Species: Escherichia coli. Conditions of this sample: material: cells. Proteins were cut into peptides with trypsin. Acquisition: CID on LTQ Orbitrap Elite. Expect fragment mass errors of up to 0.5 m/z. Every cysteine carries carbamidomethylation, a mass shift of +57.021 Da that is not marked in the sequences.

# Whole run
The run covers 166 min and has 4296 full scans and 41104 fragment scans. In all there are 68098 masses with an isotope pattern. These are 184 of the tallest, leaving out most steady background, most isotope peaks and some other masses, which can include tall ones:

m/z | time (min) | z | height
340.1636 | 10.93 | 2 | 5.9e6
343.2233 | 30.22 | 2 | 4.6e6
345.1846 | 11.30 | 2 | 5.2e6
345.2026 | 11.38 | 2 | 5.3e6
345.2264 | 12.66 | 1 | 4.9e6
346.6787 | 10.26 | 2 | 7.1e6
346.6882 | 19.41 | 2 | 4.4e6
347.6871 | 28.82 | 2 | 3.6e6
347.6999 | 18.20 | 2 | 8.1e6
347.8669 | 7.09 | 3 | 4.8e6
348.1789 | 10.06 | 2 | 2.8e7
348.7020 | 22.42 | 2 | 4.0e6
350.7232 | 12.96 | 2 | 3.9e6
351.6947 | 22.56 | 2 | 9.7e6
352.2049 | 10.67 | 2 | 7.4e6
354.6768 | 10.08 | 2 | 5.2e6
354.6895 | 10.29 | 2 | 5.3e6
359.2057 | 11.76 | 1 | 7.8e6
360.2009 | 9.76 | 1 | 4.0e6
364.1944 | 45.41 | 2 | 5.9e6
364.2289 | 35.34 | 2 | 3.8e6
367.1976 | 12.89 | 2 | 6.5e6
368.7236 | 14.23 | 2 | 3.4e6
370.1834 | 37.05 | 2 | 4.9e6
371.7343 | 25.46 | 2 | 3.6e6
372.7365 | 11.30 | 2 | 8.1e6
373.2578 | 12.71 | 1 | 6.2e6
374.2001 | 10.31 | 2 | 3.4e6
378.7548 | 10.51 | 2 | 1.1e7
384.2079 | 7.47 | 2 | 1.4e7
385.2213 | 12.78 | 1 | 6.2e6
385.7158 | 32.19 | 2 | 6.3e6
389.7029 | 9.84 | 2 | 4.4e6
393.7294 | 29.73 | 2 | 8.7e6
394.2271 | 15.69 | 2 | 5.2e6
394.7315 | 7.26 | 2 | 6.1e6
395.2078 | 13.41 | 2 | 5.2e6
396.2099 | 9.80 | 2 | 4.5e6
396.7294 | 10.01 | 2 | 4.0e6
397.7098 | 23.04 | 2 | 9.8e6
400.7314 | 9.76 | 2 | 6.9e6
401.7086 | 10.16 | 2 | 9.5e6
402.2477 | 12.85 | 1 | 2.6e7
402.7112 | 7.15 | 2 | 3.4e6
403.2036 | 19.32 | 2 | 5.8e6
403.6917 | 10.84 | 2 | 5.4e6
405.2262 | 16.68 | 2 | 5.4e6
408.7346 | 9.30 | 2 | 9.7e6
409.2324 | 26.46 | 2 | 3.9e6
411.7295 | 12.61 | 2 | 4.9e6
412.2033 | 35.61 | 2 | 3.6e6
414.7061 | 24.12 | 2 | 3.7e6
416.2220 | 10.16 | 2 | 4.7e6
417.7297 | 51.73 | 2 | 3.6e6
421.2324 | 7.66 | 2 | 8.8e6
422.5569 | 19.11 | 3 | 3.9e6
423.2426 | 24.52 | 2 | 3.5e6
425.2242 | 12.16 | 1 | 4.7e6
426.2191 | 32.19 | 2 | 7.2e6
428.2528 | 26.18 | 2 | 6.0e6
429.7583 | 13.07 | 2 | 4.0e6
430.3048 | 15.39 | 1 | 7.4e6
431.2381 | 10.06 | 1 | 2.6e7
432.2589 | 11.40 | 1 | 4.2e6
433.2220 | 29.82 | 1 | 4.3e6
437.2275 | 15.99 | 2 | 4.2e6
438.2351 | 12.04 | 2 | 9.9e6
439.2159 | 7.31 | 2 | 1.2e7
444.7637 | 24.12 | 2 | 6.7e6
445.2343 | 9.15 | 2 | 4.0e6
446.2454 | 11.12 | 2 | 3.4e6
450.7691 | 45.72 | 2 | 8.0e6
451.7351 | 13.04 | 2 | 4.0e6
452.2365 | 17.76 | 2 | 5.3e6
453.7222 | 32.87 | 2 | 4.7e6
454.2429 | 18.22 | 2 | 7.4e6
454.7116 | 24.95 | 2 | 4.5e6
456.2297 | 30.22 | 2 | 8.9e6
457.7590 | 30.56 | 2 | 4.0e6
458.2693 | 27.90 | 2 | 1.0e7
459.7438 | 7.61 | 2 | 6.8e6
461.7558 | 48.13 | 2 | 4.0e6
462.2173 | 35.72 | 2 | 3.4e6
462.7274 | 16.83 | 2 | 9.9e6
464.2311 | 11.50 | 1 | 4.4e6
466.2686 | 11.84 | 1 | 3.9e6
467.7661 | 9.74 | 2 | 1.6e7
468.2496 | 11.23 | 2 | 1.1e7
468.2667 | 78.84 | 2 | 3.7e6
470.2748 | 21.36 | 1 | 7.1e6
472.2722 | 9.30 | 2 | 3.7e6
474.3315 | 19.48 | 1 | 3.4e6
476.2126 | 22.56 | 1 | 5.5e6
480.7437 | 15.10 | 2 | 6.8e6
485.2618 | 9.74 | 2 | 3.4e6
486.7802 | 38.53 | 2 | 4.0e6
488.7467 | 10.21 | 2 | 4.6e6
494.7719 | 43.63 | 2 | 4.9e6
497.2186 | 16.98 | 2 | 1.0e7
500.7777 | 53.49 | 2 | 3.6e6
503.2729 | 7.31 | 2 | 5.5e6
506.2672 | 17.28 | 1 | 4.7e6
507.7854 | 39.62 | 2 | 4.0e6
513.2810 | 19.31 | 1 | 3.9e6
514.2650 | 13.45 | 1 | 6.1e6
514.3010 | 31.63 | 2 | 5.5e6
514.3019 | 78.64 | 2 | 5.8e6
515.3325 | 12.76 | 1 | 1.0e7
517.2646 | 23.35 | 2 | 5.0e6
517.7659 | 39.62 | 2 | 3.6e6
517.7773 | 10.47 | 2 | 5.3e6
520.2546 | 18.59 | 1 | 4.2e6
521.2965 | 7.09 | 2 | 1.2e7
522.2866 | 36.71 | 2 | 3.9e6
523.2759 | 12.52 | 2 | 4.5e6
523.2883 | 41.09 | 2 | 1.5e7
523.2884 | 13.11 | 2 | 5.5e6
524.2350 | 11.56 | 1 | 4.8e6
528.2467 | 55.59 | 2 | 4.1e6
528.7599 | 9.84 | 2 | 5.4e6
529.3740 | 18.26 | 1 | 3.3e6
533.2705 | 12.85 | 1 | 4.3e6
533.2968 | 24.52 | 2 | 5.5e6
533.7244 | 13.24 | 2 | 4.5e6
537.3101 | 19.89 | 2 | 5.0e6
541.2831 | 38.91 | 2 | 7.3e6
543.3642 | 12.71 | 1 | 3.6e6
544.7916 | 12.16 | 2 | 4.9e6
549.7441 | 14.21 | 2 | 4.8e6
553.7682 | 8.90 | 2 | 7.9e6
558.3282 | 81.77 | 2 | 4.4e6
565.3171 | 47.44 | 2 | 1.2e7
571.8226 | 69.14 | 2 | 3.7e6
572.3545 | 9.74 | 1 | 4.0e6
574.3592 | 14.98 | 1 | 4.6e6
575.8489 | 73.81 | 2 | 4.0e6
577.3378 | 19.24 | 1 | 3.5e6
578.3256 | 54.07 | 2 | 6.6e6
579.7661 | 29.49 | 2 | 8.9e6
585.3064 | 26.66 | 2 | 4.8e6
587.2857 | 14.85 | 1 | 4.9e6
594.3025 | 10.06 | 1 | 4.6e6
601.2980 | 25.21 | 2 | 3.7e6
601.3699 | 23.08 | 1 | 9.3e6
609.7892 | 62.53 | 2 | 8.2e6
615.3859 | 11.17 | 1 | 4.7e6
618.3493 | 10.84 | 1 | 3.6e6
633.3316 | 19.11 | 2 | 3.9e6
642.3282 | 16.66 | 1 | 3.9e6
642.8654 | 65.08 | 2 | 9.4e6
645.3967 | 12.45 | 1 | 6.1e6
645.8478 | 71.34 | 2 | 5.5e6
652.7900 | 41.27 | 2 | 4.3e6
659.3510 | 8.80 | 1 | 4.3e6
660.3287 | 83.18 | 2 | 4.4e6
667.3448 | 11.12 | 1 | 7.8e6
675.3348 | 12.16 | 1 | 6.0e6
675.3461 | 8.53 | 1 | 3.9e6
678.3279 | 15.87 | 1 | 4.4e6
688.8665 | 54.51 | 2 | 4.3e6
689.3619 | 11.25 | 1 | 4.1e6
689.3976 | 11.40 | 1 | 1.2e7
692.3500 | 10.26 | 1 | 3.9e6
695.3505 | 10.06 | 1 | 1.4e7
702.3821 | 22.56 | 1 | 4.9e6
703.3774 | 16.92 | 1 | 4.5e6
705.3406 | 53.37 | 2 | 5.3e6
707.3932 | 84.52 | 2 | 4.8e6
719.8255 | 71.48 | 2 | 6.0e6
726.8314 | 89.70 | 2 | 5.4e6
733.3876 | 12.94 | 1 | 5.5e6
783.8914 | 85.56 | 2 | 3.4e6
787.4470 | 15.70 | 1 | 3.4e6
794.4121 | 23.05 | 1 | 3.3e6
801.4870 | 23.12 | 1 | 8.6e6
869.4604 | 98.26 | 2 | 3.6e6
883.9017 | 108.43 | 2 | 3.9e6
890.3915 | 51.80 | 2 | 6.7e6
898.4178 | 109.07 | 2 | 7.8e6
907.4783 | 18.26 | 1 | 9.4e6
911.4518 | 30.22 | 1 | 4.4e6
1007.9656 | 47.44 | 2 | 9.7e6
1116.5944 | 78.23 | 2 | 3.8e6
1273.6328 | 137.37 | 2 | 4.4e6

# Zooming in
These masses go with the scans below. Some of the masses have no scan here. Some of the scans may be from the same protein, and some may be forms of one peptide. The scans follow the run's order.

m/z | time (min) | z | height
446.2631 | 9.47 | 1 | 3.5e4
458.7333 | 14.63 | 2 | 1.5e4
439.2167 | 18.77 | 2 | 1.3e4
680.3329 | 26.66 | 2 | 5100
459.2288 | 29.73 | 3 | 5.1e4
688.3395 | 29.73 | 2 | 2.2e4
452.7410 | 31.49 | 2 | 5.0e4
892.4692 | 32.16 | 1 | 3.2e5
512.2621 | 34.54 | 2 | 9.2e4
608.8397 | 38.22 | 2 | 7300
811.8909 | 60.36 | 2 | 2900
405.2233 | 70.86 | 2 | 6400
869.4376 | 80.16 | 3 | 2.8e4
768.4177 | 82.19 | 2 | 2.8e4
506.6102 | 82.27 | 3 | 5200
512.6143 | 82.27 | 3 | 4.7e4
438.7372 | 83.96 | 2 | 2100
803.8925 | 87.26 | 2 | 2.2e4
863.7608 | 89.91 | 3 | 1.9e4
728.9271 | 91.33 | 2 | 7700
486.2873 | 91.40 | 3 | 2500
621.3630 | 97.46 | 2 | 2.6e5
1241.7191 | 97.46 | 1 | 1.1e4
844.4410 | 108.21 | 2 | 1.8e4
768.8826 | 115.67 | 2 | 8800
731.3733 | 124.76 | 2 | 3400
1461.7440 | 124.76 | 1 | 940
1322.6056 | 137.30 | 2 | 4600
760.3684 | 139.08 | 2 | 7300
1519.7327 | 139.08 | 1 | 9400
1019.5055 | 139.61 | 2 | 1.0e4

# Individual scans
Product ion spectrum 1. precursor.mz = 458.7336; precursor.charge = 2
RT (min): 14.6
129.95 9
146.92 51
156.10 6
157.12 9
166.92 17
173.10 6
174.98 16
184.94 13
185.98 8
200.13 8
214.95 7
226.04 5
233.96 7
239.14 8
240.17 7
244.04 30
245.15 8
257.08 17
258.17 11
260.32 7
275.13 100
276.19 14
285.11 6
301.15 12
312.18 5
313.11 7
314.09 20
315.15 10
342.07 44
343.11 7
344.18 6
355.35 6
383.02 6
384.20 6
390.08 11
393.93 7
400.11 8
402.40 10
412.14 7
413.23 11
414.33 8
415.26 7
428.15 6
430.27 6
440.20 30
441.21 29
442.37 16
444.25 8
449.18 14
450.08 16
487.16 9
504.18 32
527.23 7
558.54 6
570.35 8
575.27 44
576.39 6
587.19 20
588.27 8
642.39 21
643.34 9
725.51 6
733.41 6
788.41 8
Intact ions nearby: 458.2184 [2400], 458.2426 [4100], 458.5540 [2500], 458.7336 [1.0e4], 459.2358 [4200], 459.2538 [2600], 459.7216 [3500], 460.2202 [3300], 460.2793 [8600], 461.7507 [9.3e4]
Annotation: y2 275.13, y1 146.92, b3 342.07, y5 575.27, y4 504.18, a3 314.09, y2-H2O 257.08, b4 413.23, y3 390.08, y1-NH3 129.95, y4-NH3 487.16, y7-NH3 788.41, b5 527.23, a2 214.95, y5 13C 576.39, b2-NH3 226.04
What it could be: {"(pyro)-QMVANDKK": "near certain"}
Protein: Uncharacterized HTH-type transcriptional regulator YdjF (ydjF, P77721)

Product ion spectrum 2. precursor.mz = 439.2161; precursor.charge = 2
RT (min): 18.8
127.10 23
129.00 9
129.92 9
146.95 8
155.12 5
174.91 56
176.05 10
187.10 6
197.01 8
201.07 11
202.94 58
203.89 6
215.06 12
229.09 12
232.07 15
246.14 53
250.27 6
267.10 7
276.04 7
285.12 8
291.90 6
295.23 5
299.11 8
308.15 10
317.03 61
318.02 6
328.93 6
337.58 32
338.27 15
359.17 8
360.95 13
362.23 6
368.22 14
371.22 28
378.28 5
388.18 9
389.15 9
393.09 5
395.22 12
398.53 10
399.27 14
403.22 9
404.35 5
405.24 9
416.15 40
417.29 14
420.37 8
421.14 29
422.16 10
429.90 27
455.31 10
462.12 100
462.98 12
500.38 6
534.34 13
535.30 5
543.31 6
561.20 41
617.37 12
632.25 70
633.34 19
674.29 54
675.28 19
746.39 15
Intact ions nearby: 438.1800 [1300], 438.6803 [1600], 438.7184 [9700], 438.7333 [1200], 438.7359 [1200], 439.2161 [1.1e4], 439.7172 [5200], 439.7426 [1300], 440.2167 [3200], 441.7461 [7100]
Annotation: y4 462.12, y6 632.25, b3 317.03, y1 174.91, b2 246.14, y5 561.20, b4 416.15, y6 13C 633.34, y7 746.39, y2 232.07, b4 13C 417.29, y2-NH3 215.06, y4 13C 462.98, b3-H2O 299.11, y5-H2O 543.31
What it could be: {"MNAVTEGR": "near certain"}
Protein: Oligopeptide transport ATP-binding protein OppF (oppF, P77737)

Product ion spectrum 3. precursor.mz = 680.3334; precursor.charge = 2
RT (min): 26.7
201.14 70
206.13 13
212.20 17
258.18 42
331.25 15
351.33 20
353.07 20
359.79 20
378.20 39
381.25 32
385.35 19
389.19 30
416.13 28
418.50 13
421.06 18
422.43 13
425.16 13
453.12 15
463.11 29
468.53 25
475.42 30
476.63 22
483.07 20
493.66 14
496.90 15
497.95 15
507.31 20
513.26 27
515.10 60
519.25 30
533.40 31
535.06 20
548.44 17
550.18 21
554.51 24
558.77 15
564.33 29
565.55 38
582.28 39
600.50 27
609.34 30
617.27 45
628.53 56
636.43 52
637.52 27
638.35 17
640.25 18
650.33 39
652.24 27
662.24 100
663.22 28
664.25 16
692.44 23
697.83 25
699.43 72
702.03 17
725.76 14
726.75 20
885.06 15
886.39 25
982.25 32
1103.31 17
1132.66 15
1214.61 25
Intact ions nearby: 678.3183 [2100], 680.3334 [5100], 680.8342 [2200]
Annotation: b6 699.43, b4 515.10, b5 628.53, b2 258.18, y3 378.20, b9 982.25, a5 600.50, y4 507.31, y6++ 331.25
What it could be: {"TRCPIAGPECAK": "near certain"}
Protein: Oligopeptide transport ATP-binding protein OppF (oppF, P77737)

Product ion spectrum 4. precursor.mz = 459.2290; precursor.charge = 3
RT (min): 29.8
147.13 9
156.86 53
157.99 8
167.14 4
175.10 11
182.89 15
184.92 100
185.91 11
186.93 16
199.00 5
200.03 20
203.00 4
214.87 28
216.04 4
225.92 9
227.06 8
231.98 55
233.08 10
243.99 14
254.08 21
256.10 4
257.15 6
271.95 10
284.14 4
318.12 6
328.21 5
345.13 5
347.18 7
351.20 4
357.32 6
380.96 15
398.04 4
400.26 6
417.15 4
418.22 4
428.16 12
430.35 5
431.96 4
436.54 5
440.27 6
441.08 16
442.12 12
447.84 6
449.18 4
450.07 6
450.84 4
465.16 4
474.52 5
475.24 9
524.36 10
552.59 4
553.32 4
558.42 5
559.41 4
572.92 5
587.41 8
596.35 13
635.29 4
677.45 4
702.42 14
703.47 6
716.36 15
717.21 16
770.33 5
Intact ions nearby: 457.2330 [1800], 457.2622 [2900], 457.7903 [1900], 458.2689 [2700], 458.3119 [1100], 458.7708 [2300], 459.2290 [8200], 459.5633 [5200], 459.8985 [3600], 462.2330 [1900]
Annotation: b2 184.92, y2 231.98, a2 156.86, b3-H2O 254.08, a3 243.99, y11++ 596.35, b5 428.16, y1 175.10, y9++ 524.36, b3 271.95, y4 475.24, y3 347.18, y5 635.29
What it could be: {"SPSGVALECKDGR": "near certain"}
Protein: Cytidine deaminase (cdd, P0ABF6)

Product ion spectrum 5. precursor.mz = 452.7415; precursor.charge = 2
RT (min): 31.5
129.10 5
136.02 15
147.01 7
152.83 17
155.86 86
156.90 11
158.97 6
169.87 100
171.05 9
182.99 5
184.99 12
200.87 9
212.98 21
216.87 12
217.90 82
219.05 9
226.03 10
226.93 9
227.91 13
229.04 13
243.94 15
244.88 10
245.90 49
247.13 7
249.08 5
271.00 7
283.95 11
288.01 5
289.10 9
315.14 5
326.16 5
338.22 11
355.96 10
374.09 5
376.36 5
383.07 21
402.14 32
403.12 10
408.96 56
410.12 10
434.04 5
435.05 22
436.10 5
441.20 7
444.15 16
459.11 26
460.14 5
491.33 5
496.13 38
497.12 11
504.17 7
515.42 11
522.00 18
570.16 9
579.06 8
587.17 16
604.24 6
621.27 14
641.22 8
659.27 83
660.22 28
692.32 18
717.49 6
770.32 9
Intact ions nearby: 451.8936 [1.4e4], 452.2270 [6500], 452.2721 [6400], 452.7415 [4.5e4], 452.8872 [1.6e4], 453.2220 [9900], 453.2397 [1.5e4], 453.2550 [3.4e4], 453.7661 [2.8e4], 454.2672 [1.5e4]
Annotation: y1 155.86, y5 659.27, a2 217.90, b3 408.96, b2 245.90, y4 496.13, y5 13C 660.22, y3 383.07, b4 522.00, Imm-Y 136.02, b5 621.27, b2-H2O 227.91, y4 13C 497.12, y2 283.95, b3 13C 410.12, b4-H2O 504.17, b5-NH3 604.24
What it could be: {"NMYIVKH": "near certain"}
Protein: Periplasmic oligopeptide-binding protein OppA (oppA, P23843)

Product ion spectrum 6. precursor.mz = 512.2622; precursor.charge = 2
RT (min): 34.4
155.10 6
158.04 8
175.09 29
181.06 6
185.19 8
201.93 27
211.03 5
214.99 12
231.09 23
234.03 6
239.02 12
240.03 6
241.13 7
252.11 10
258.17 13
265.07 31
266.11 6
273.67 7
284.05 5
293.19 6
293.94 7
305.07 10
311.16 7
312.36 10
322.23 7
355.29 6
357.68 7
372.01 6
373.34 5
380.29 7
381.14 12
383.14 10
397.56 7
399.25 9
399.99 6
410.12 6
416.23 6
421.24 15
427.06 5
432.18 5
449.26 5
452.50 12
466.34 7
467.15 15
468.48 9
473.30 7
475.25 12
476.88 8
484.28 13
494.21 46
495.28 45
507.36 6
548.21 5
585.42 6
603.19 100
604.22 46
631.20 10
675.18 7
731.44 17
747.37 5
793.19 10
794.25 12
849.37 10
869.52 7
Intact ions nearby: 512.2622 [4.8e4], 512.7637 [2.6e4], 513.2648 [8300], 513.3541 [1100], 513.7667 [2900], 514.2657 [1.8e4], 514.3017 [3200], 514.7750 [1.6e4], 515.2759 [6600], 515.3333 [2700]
Annotation: b5 603.19, b5 13C 604.22, y1 175.09, b2 231.09, y3 421.24, b4 475.25, b7 849.37, y2-NH3 305.07, y1-NH3 158.04, y2 322.23
What it could be: {"ETDEKVFR": "very likely"}
Protein: Aerobic respiration control sensor protein ArcB (arcB, P58363)

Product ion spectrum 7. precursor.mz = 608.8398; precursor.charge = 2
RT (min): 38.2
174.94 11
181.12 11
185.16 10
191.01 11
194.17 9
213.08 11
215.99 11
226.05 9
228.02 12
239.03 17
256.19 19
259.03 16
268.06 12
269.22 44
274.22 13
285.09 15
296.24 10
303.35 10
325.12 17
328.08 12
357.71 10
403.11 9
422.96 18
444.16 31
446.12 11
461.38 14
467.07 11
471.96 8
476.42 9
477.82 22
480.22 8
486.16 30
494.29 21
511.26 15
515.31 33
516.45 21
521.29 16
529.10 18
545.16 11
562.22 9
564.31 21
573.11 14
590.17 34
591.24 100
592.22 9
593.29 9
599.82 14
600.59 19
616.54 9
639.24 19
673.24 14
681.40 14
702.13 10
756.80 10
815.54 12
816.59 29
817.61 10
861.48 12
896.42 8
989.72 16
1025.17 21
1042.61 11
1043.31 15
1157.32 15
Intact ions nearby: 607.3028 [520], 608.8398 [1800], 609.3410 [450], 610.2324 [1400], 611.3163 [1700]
Annotation: y4 515.31, b4 486.16, b2 256.19, b2-NH3 239.03, y2-H2O 285.09, parent-H2O++ 599.82, b5 573.11, b7 815.54, b9 1042.61, y1 174.94, b6 702.13, y2 303.35, b8-H2O 896.42
What it could be: {"RVTESELVQR": "near certain"}
Protein: CDP-diacylglycerol pyrophosphatase (cdh, Q8X7A5)

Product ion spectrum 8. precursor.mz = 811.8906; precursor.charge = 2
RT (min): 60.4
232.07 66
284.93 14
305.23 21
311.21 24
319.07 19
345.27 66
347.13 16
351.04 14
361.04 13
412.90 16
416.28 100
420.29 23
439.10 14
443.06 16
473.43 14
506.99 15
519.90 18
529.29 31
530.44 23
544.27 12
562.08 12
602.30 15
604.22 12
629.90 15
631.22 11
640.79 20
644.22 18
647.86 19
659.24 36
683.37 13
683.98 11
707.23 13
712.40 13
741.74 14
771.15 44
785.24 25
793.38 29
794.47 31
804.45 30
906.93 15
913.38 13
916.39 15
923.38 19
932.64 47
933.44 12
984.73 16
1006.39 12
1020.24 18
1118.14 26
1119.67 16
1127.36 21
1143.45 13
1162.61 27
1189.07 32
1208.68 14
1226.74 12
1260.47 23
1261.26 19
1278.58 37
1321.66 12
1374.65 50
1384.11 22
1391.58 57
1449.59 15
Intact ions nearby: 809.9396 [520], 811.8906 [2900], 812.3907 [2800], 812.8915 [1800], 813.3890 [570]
Annotation: y4 416.28, y3 345.27, y2 232.07, b14 1391.58, b14-NH3 1374.65, y8 932.64, b13 1278.58, y5 529.29, y7 804.45, b13-H2O 1260.47, a5 420.29, b4 361.04, y8 13C 933.44, b7-H2O 544.27, b7 562.08
What it could be: {"AGTMSGGEQQM(ox)LAIGR": "near certain"}
Protein: High-affinity branched-chain amino acid transport ATP-binding protein LivF (livF, P22731)

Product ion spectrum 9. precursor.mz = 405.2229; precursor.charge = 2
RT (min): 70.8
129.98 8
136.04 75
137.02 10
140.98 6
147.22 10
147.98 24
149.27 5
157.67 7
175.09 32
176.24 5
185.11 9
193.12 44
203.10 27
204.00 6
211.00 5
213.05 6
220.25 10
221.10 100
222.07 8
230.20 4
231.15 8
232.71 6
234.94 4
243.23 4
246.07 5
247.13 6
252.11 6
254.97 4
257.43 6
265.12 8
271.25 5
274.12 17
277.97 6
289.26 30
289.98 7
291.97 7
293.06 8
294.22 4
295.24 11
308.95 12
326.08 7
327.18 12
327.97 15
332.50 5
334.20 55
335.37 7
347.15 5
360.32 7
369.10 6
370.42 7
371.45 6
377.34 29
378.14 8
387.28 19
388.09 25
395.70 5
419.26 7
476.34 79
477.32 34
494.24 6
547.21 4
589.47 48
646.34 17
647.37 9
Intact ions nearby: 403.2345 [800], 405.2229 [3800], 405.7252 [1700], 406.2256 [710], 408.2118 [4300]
Annotation: b2 221.10, y4 476.34, b3 334.20, y5 589.47, a2 193.12, y4 13C 477.32, y1 175.09, b2-H2O 203.10, b4-H2O or y3-H2O 387.28, y6 646.34, y2 274.12, y5++ 295.24, y6 13C 647.37
What it could be: {"YGLAMVR": "near certain"}
Protein: CDP-diacylglycerol pyrophosphatase (cdh, Q8X7A5)

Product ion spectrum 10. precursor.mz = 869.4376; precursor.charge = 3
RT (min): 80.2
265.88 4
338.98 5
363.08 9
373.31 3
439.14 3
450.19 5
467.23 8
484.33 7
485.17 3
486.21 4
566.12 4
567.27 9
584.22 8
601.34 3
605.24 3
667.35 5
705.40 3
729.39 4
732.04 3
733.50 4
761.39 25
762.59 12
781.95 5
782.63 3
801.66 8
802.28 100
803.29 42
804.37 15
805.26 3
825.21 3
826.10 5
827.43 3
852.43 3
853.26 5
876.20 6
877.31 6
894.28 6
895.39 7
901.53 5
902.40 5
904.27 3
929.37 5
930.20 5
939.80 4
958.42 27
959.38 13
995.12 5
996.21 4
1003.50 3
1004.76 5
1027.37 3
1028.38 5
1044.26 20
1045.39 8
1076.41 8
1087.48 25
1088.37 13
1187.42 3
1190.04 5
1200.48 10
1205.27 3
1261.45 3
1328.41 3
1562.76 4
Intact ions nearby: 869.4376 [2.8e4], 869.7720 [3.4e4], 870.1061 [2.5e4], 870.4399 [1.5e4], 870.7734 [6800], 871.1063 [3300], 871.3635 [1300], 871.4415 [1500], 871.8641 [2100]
Annotation: y7 802.28, y7 13C 803.29, y9 958.42, y10 1087.48, b10 1044.26, y9 13C 959.38, y10 13C 1088.37, y11 1200.48, b6-NH3 584.22, b10 13C 1045.39, b9 929.37, y14++ 781.95, b16++ 853.26, y14 1562.76, y13++ 733.50, b10-NH3 1027.37, b12-NH3 1261.45, y18++ 1003.50
What it could be: {"NNGSEVQSLDPHKIEGVPESNISR": "near certain"}
Protein: Periplasmic oligopeptide-binding protein OppA (oppA, P23843)

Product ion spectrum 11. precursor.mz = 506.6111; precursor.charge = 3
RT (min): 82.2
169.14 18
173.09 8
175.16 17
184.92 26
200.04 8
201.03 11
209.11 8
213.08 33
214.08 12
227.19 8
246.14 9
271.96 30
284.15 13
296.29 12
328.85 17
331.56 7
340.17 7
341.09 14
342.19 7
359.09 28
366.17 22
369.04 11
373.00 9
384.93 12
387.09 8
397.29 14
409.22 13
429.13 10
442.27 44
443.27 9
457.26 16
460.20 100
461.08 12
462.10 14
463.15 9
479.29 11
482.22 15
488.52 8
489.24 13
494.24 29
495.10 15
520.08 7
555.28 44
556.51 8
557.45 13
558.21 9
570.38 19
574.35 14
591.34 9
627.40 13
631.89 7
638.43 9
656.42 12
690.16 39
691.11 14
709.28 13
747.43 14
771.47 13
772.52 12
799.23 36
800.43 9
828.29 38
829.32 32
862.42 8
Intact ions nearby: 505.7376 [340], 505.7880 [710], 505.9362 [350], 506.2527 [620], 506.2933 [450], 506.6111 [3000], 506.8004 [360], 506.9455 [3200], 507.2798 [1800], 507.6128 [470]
Annotation: y4 442.27, y5 555.28, b7 690.16, y8 828.29, b5 494.24, y3 359.09, b3 366.17, y1 175.16, y6++ 328.85, b10++ 482.22, b8 747.43, b7 13C 691.11, y7 771.47, b6++ 296.29, y6 656.42, a2 201.03, y4 13C 443.27, y6-H2O 638.43, y2 246.14, b6 591.34, b9 862.42
What it could be: {"DIHGAPVGDTLT(-h2o)LAR": "toss-up", "DIHGAPVGDT(-h2o)LTLAR": "long shot"}
The peaks do not settle the modification site.
Protein: Elongation factor 4 (lepA, P60787), if the peptide is right

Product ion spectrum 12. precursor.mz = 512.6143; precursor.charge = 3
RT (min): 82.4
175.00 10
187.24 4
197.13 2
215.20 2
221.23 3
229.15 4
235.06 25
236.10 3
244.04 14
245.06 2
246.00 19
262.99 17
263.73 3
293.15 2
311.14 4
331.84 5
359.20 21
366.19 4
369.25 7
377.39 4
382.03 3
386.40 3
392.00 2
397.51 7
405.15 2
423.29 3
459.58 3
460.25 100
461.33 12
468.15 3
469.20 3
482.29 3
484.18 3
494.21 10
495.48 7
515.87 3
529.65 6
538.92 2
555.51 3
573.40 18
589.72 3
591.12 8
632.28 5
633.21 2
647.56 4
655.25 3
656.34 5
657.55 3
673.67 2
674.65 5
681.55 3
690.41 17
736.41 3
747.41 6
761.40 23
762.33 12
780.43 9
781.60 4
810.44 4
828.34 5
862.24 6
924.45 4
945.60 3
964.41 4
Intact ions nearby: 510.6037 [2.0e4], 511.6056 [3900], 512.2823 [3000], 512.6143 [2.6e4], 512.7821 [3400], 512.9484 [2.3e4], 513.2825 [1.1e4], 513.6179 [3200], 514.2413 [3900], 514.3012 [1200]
Annotation: y4 460.25, y3 359.20, y2 246.00, y5 573.40, b7 690.41, y4 13C 461.33, b5 494.21, y1 175.00, b6 591.12, b9 862.24, b8 747.41, y6-H2O 656.34, b3 366.19, b10++ 482.29, b4-H2O 405.15, b11++ 538.92
What it could be: {"DIHGAPVGDTLTLAR": "near certain"}
Protein: Elongation factor 4 (lepA, P60787)

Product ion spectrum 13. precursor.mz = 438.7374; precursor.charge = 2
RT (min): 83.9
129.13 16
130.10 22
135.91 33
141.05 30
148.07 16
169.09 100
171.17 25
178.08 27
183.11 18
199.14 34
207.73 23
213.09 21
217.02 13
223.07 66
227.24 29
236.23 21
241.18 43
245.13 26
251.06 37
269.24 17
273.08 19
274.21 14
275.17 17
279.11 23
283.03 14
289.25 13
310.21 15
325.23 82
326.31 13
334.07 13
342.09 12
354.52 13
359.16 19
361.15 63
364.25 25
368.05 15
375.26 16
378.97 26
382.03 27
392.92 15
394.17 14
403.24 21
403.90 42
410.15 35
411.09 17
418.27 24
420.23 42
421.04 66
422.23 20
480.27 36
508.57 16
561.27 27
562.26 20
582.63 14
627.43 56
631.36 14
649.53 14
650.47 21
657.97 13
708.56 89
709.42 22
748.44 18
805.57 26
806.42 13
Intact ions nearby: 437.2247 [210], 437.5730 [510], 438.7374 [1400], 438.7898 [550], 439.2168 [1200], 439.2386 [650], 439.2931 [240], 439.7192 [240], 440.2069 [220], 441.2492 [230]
Annotation: b2 169.09, y5 708.56, a2 141.05, y4 561.27, y6 805.57, y1-NH3 130.10, y5 13C 709.42, y3 375.26, y1-H2O 129.13, y6 13C 806.42
What it could be: {"APFWVEK": "toss-up"}
Protein: Probable protein kinase UbiB (ubiB, P0A6A1), if the peptide is right

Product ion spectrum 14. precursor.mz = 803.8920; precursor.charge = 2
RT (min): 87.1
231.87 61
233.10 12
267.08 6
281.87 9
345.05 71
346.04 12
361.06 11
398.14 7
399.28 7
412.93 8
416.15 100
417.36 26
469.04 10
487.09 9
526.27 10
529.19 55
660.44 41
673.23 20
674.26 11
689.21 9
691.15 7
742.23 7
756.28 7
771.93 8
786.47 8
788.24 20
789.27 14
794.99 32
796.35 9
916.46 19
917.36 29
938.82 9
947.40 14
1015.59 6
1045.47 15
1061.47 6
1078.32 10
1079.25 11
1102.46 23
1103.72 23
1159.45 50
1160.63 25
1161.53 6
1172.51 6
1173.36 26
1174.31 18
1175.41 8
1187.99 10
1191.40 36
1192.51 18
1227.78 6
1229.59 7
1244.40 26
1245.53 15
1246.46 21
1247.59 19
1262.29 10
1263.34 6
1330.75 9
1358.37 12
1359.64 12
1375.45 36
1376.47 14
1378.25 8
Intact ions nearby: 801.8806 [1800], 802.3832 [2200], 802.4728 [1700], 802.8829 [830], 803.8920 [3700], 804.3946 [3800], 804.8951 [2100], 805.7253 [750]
Compared with scan 8, this peptide measures about 16.00 Da lighter. The peaks in common include that scan's b4, y2, y3, y4 and y5. Shifted by that mass: scan 8's b13 to 1262.29, b14 to 1375.45, y7 to 788.24, y8 to 916.46.
Annotation: y4 416.15, y3 345.05, y2 231.87, y5 529.19, y11 1159.45, y6 660.44, b14 1375.45, b12 1191.40, parent-H2O++ 794.99, b13-H2O 1244.40, b12-H2O 1173.36, y11 13C 1160.63, y10 1102.46, y12 1246.46, y7 788.24, y8 916.46, y12 13C 1247.59, b12 13C 1192.51, y9 1045.47, b13-H2O 13C 1245.53, b10 947.40, b14 13C 1376.47, b4 361.06, b13 1262.29, b11 1078.32, y13++ 689.21, b6-H2O 487.09, y12-NH3 1229.59, b8 691.15, y4-H2O 398.14, b13 13C 1263.34
What it could be: {"AGTMSGGEQQMLAIGR": "near certain"}
Protein: High-affinity branched-chain amino acid transport ATP-binding protein LivF (livF, P22731)

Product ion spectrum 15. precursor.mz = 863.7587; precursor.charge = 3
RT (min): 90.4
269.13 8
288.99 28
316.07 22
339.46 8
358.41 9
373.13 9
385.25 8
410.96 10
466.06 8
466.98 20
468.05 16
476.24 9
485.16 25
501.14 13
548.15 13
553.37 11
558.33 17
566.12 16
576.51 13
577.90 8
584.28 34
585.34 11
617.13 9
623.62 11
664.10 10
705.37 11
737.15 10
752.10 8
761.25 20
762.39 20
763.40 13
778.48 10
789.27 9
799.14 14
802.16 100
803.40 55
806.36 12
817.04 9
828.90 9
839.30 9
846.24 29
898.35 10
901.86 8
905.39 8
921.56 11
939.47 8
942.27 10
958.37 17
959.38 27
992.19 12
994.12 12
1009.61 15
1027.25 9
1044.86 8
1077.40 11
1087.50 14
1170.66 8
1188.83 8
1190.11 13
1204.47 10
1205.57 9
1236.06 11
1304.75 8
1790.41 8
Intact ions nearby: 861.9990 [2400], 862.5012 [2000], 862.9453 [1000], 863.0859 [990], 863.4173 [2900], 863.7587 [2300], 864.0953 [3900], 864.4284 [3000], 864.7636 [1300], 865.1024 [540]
Annotation: y7 802.16, b6 584.28, b5 485.16, b5-H2O 466.98, y5-H2O 558.33, y9 958.37, b6-H2O 566.12, b8 799.14, y10 1087.50, y5 576.51, y6 705.37, b6 13C 585.34, y15++ 839.30, b10 1027.25, y17++ 939.47, b14++ 752.10, y19-NH3++ 1044.86, b3 269.13
What it could be: {"NN(-nh3)GSEVQSLDPHKIEGVPESNISR": "long shot", "N(-nh3)NGSEVQSLDPHKIEGVPESNISR": "long shot"}
The peaks do not settle the modification site.
Protein: Periplasmic oligopeptide-binding protein OppA (oppA, P23843), if the peptide is right

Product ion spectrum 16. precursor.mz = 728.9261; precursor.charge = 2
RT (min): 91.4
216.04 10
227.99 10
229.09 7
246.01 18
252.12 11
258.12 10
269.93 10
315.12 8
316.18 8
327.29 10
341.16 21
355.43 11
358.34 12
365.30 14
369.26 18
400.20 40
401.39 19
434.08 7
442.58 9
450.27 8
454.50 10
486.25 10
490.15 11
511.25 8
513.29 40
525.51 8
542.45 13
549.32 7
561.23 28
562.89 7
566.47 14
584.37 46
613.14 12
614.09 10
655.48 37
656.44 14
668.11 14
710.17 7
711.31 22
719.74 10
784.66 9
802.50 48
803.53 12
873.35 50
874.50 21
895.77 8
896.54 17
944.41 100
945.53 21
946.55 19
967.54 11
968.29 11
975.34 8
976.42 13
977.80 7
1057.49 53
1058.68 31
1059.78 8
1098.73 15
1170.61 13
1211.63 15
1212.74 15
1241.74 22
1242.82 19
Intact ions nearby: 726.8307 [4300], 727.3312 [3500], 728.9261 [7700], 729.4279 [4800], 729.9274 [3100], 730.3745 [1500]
Annotation: y10 944.41, y11 1057.49, y9 873.35, y8 802.50, b6 584.37, b5 513.29, b4 400.20, b7 655.48, y11 13C 1058.68, y5 561.23, y13 1241.74, y10 13C 945.53, y9 13C 874.50, y13 13C 1242.82, y2 246.01, b10 896.54, b13 1211.63, b6-H2O 566.47, b7 13C 656.44, y12 1170.61, y8 13C 803.53, b11 967.54, y4 490.15, b3-NH3 269.93, b2 216.04, parent-H2O++ 719.74
What it could be: {"SKAILAAAGIAEDVK": "near certain"}
Protein: Small ribosomal subunit protein uS13 (rpsM, P0A7T1)

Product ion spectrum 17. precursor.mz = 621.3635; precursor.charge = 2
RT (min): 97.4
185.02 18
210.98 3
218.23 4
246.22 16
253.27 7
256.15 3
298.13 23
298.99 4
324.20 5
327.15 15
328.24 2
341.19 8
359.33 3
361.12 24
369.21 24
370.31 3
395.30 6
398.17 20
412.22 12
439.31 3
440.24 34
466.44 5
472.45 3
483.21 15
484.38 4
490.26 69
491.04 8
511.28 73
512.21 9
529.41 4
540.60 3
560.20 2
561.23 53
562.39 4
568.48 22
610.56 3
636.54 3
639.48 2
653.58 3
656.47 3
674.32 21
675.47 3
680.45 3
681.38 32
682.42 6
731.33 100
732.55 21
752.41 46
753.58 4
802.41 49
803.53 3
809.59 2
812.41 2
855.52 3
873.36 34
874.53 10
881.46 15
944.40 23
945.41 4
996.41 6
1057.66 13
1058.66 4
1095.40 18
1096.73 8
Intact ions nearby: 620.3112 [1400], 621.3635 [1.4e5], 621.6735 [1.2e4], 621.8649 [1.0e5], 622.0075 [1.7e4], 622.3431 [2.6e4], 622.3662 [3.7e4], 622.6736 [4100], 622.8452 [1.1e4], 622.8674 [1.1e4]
Relative to scan 16, this peptide measures about 215.13 Da lighter. Shared peaks include that scan's y2, y4, y5, y8, y9, y10 and y11. Moved by the same mass: scan 16's b4 to 185.02 (b2 here), b5 to 298.13 (b3 here), b6 to 369.21 (b4 here), b7 to 440.24 (b5 here), b10 to 681.38 (b8 here).
Annotation: y7 731.33, b6 511.28, y4 490.26, y5 561.23, y8 802.41, b9 752.41, y9 873.36, b5 440.24, b8 681.38, b4 369.21, y3 361.12, b3 298.13, y10 944.40, y6 674.32, b2 185.02, b12 1095.40, y2 246.22, b10 881.46, y11 1057.66, a5 412.22, y9 13C 874.53, b6 13C 512.21, a4 341.19, b11 996.41, b8 13C 682.42, y10 13C 945.41, b9 13C 753.58, y5 13C 562.39, y11 13C 1058.66, y11++ 529.41, y6 13C 675.47, b4 13C 370.31, y8 13C 803.53
What it could be: {"AILAAAGIAEDVK": "near certain"}
Protein: Small ribosomal subunit protein uS13 (rpsM, P0A7T1)

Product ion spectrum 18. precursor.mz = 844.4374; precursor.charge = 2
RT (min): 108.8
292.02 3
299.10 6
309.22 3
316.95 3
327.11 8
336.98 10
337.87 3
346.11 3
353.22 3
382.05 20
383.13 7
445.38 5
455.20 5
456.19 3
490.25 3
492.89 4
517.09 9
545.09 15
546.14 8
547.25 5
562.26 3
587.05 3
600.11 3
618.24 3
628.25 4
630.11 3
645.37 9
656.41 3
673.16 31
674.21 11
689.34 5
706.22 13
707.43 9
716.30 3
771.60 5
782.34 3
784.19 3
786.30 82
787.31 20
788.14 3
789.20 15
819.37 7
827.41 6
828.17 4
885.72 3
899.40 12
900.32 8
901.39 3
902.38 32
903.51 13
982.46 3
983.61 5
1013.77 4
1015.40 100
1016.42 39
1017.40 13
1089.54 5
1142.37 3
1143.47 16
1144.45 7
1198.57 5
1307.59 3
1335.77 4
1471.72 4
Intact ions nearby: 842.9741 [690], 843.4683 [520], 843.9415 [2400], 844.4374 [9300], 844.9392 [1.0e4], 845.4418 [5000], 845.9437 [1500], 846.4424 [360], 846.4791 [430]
Annotation: y9 1015.40, y9 13C 1016.42, b5 673.16, b3 382.05, y10 1143.47, b4 545.09, y6 706.22, b5 13C 674.21, a4 517.09, y10 13C 1144.45, b3 13C 383.13, y7 819.37, b8 982.46, b9 1142.37, y3 346.11
What it could be: {"AFYYQPVLCTVQAK": "near certain"}
Protein: PEP-dependent dihydroxyacetone kinase, phosphoryl donor subunit DhaM (dhaM, P37349)

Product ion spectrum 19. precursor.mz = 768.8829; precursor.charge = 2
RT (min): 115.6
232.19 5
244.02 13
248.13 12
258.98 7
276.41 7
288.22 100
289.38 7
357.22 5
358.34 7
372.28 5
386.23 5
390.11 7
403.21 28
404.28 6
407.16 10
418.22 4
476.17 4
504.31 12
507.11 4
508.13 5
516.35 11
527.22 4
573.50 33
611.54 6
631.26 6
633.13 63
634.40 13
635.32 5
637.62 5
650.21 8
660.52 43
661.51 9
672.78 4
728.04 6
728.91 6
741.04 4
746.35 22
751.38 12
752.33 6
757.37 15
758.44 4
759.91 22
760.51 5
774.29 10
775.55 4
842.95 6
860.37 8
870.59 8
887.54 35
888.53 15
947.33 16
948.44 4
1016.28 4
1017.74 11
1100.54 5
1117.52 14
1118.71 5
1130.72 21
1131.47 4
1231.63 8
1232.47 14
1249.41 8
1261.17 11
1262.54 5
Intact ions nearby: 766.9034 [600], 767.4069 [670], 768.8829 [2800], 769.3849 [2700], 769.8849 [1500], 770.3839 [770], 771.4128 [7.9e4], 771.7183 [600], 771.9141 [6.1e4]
Annotation: y2 288.22, b5-NH3 633.13, y6 660.52, y8 887.54, y5 573.50, y3 403.21, parent-H2O++ 759.91, b6-NH3 746.35, y10 1130.72, b8-NH3 947.33, y8 13C 888.53, y7-NH3 757.37, b11-NH3 1232.47, b10-NH3 1117.52, a2 248.13, b4-NH3 504.31, y4 516.35, b3 407.16, y7 774.29, y6 13C 661.51, b11-H2O 1231.63, b7-NH3 860.37, b5 650.21, y8-NH3 870.59, b11 1249.41, b3-NH3 390.11, y3 13C 404.28, b10-NH3 13C 1118.71, y3-NH3 386.23, b8-NH3 13C 948.44, y7-NH3 13C 758.44
What it could be: {"QFMNELNSGLDLR": "near certain"}
Protein: Cytidine deaminase (cdd, P0ABF6)

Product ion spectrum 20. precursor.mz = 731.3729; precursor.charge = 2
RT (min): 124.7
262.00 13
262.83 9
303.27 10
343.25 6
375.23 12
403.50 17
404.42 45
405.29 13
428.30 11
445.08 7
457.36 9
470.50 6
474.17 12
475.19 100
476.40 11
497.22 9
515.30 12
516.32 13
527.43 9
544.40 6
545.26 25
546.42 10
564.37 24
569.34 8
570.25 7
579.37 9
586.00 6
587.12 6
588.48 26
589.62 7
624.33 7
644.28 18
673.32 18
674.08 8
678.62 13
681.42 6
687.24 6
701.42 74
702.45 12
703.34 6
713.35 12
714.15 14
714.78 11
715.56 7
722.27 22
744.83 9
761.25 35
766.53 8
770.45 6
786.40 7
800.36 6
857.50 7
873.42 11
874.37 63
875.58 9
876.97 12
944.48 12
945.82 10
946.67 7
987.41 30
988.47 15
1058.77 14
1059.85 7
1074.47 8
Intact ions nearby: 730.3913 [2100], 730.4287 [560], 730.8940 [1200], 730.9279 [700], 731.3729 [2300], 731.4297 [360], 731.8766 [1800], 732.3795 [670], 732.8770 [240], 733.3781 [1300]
Annotation: y4 475.19, y6 701.42, b8 874.37, y3 404.42, b7 761.25, b9 987.41, y5 588.48, parent-H2O++ 722.27, b6-H2O 644.28, b9 13C 988.47, y3 13C 405.29, y6 13C 702.45, b5 515.30, b4 428.30, y2 303.27, b5-H2O 497.22, y5 13C 589.62, b8-NH3 857.50, y7 800.36
What it could be: {"(pyro)-QSDNSFVLLATQR": "near certain"}
Protein: CDP-diacylglycerol pyrophosphatase (cdh, Q8X7A5)

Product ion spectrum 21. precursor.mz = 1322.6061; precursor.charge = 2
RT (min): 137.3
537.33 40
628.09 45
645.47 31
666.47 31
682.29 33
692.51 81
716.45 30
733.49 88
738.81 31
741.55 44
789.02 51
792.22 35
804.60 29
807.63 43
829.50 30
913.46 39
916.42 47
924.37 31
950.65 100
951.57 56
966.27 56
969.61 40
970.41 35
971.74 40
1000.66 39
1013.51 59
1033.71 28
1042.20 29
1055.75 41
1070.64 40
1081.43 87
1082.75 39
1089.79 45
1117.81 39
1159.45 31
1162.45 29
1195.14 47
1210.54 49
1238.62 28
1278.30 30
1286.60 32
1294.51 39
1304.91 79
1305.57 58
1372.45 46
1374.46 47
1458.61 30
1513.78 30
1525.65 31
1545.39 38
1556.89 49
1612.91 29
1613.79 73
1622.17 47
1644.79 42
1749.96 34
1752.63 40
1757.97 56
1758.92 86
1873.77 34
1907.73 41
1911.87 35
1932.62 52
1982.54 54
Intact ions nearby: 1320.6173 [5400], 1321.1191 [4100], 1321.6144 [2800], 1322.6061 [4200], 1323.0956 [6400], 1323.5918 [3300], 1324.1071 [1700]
Annotation: y8 950.65, y9 1081.43, y15 1758.92, y8 13C 951.57, y13 1556.89, b11-H2O 1070.64, y16 1873.77, y5 645.47, b14-H2O 1458.61, y6 716.45
What it could be: {"VAESVVSVDSDVECSMSFAIDNQR": "very likely"}
Protein: Large ribosomal RNA subunit accumulation protein YceD (yceD, P0AB30)

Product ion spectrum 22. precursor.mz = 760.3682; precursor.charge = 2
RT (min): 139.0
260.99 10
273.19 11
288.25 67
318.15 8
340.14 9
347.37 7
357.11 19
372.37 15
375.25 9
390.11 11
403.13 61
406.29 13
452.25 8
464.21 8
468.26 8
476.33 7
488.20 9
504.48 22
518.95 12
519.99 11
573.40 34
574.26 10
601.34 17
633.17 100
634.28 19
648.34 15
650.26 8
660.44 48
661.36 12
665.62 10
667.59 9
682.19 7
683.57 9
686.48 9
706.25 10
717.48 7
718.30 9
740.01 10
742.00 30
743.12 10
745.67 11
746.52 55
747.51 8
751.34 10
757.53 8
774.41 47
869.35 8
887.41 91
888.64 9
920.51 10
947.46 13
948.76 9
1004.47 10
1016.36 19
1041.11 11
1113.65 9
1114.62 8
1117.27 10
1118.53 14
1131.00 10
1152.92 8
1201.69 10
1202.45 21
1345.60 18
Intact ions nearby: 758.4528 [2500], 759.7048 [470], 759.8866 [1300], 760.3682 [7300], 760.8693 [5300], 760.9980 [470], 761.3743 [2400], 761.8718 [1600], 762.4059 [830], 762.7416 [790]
Compared with scan 19, this peptide measures about 17.03 Da lighter. The peaks in common include that scan's y2, y3, y5, y6, y7 and y8. Moved by the same mass: that scan's b3 to 390.11, b5 to 633.17.
Annotation: b5 633.17, y8 887.41, y2 288.25, y3 403.13, b6 746.52, y6 660.44, y7 774.41, y5 573.40, y9 1016.36, b5 13C 634.28, b12 1345.60, b8 947.46, y6 13C 661.36, b3 390.11, parent-H2O++ 751.34, y5 13C 574.26, b9 1004.47, y10-NH3 1113.65, b6 13C 747.51, y7-NH3 757.53, a4 476.33
What it could be: {"(pyro)-QFMNELNSGLDLR": "near certain"}
Protein: Cytidine deaminase (cdd, P0ABF6)

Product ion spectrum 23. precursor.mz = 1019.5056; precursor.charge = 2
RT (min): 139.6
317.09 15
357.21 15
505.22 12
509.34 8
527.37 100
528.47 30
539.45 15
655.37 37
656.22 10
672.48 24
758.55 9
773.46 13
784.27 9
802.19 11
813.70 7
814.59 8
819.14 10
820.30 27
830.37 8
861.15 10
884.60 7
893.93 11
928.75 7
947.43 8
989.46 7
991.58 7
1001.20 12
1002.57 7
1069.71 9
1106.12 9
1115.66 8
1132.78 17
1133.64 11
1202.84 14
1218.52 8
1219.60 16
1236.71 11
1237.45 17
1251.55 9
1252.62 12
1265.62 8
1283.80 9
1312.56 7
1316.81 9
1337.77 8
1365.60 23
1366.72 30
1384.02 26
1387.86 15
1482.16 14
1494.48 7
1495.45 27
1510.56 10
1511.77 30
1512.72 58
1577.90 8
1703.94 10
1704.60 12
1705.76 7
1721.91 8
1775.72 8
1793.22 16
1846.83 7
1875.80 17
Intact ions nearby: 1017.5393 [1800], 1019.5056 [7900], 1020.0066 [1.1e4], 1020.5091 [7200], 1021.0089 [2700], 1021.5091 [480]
Annotation: y5 527.37, y6 655.37, y5 13C 528.47, b13 1511.77, y12 1366.72, b6 672.48, b12-H2O 1365.60, y10 1132.78, y11 or b11-NH3 1219.60, y3 317.09, b3 357.21, b5-H2O 539.45, y10 13C 1133.64, b11 1236.71, b15-H2O 1703.94, y6 13C 656.22, b15 1721.91, y14-NH3 1577.90, y10-NH3 1115.66, b16-NH3 1775.72, b11-H2O 1218.52, b13-NH3 1494.48, b17-NH3 1846.83
What it could be: {"(ac)-SNLSLDFSDNTFQPLAAR": "near certain"}
Protein: Replication-associated recombination protein A (rarA, P0AAZ6)

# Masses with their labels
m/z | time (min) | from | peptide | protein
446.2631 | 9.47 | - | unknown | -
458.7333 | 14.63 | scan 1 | (pyro)-QMVANDKK | ydjF
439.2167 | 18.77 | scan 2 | MNAVTEGR | oppF
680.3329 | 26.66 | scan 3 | TRCPIAGPECAK | oppF
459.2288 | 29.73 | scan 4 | SPSGVALECKDGR | cdd
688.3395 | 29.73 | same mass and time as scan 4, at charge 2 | SPSGVALECKDGR | cdd
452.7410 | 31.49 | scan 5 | NMYIVKH | oppA
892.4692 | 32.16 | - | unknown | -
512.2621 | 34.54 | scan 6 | ETDEKVFR | arcB
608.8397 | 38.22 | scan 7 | RVTESELVQR | cdh
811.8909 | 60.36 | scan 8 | AGTMSGGEQQM(ox)LAIGR | livF
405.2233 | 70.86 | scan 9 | YGLAMVR | cdh
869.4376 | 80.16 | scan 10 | NNGSEVQSLDPHKIEGVPESNISR | oppA
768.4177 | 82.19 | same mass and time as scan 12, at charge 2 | DIHGAPVGDTLTLAR | lepA
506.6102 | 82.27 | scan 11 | DIHGAPVGDTLT(-h2o)LAR (uncertain) | lepA, if the peptide is right
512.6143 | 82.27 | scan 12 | DIHGAPVGDTLTLAR | lepA
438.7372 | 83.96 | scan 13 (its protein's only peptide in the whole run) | APFWVEK (only a guess) | ubiB, if the peptide is right (rests on one peptide)
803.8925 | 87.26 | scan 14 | AGTMSGGEQQMLAIGR | livF
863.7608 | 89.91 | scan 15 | NN(-nh3)GSEVQSLDPHKIEGVPESNISR (only a guess) | oppA, if the peptide is right
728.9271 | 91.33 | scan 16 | SKAILAAAGIAEDVK | rpsM
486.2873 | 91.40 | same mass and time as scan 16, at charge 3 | SKAILAAAGIAEDVK | rpsM
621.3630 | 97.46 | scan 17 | AILAAAGIAEDVK | rpsM
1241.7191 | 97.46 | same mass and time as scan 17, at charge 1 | AILAAAGIAEDVK | rpsM
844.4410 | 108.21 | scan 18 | AFYYQPVLCTVQAK | dhaM
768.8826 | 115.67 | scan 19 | QFMNELNSGLDLR | cdd
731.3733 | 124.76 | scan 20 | (pyro)-QSDNSFVLLATQR | cdh
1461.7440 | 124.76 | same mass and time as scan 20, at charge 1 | (pyro)-QSDNSFVLLATQR | cdh
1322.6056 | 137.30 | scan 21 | VAESVVSVDSDVECSMSFAIDNQR | yceD
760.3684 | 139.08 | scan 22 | (pyro)-QFMNELNSGLDLR | cdd
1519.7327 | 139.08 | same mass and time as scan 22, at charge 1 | (pyro)-QFMNELNSGLDLR | cdd
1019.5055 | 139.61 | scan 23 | (ac)-SNLSLDFSDNTFQPLAAR | rarA

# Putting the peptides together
- Scans 2 and 3: 2 peptides of Oligopeptide transport ATP-binding protein OppF (oppF, P77737). These scans cover residues 1-8 and 302-313 of its 334 residues.
- Scans 4, 19 and 22: 2 peptides of Cytidine deaminase (cdd, P0ABF6). These scans cover residues 134-146 and 209-221 of its 294 residues.
- Scans 5 and 10: 2 peptides of Periplasmic oligopeptide-binding protein OppA (oppA, P23843). These scans cover residues 44-67 and 537-543 of its 543 residues. Scan 15 may belong here too.
- Scans 7, 9 and 20: 3 peptides of CDP-diacylglycerol pyrophosphatase (cdh, Q8X7A5). These scans cover residues 181-190 and 210-229 of its 251 residues.
- Scans 16 and 17: 2 peptides of Small ribosomal subunit protein uS13 (rpsM, P0A7T1). These scans cover residues 30-44 of its 118 residues.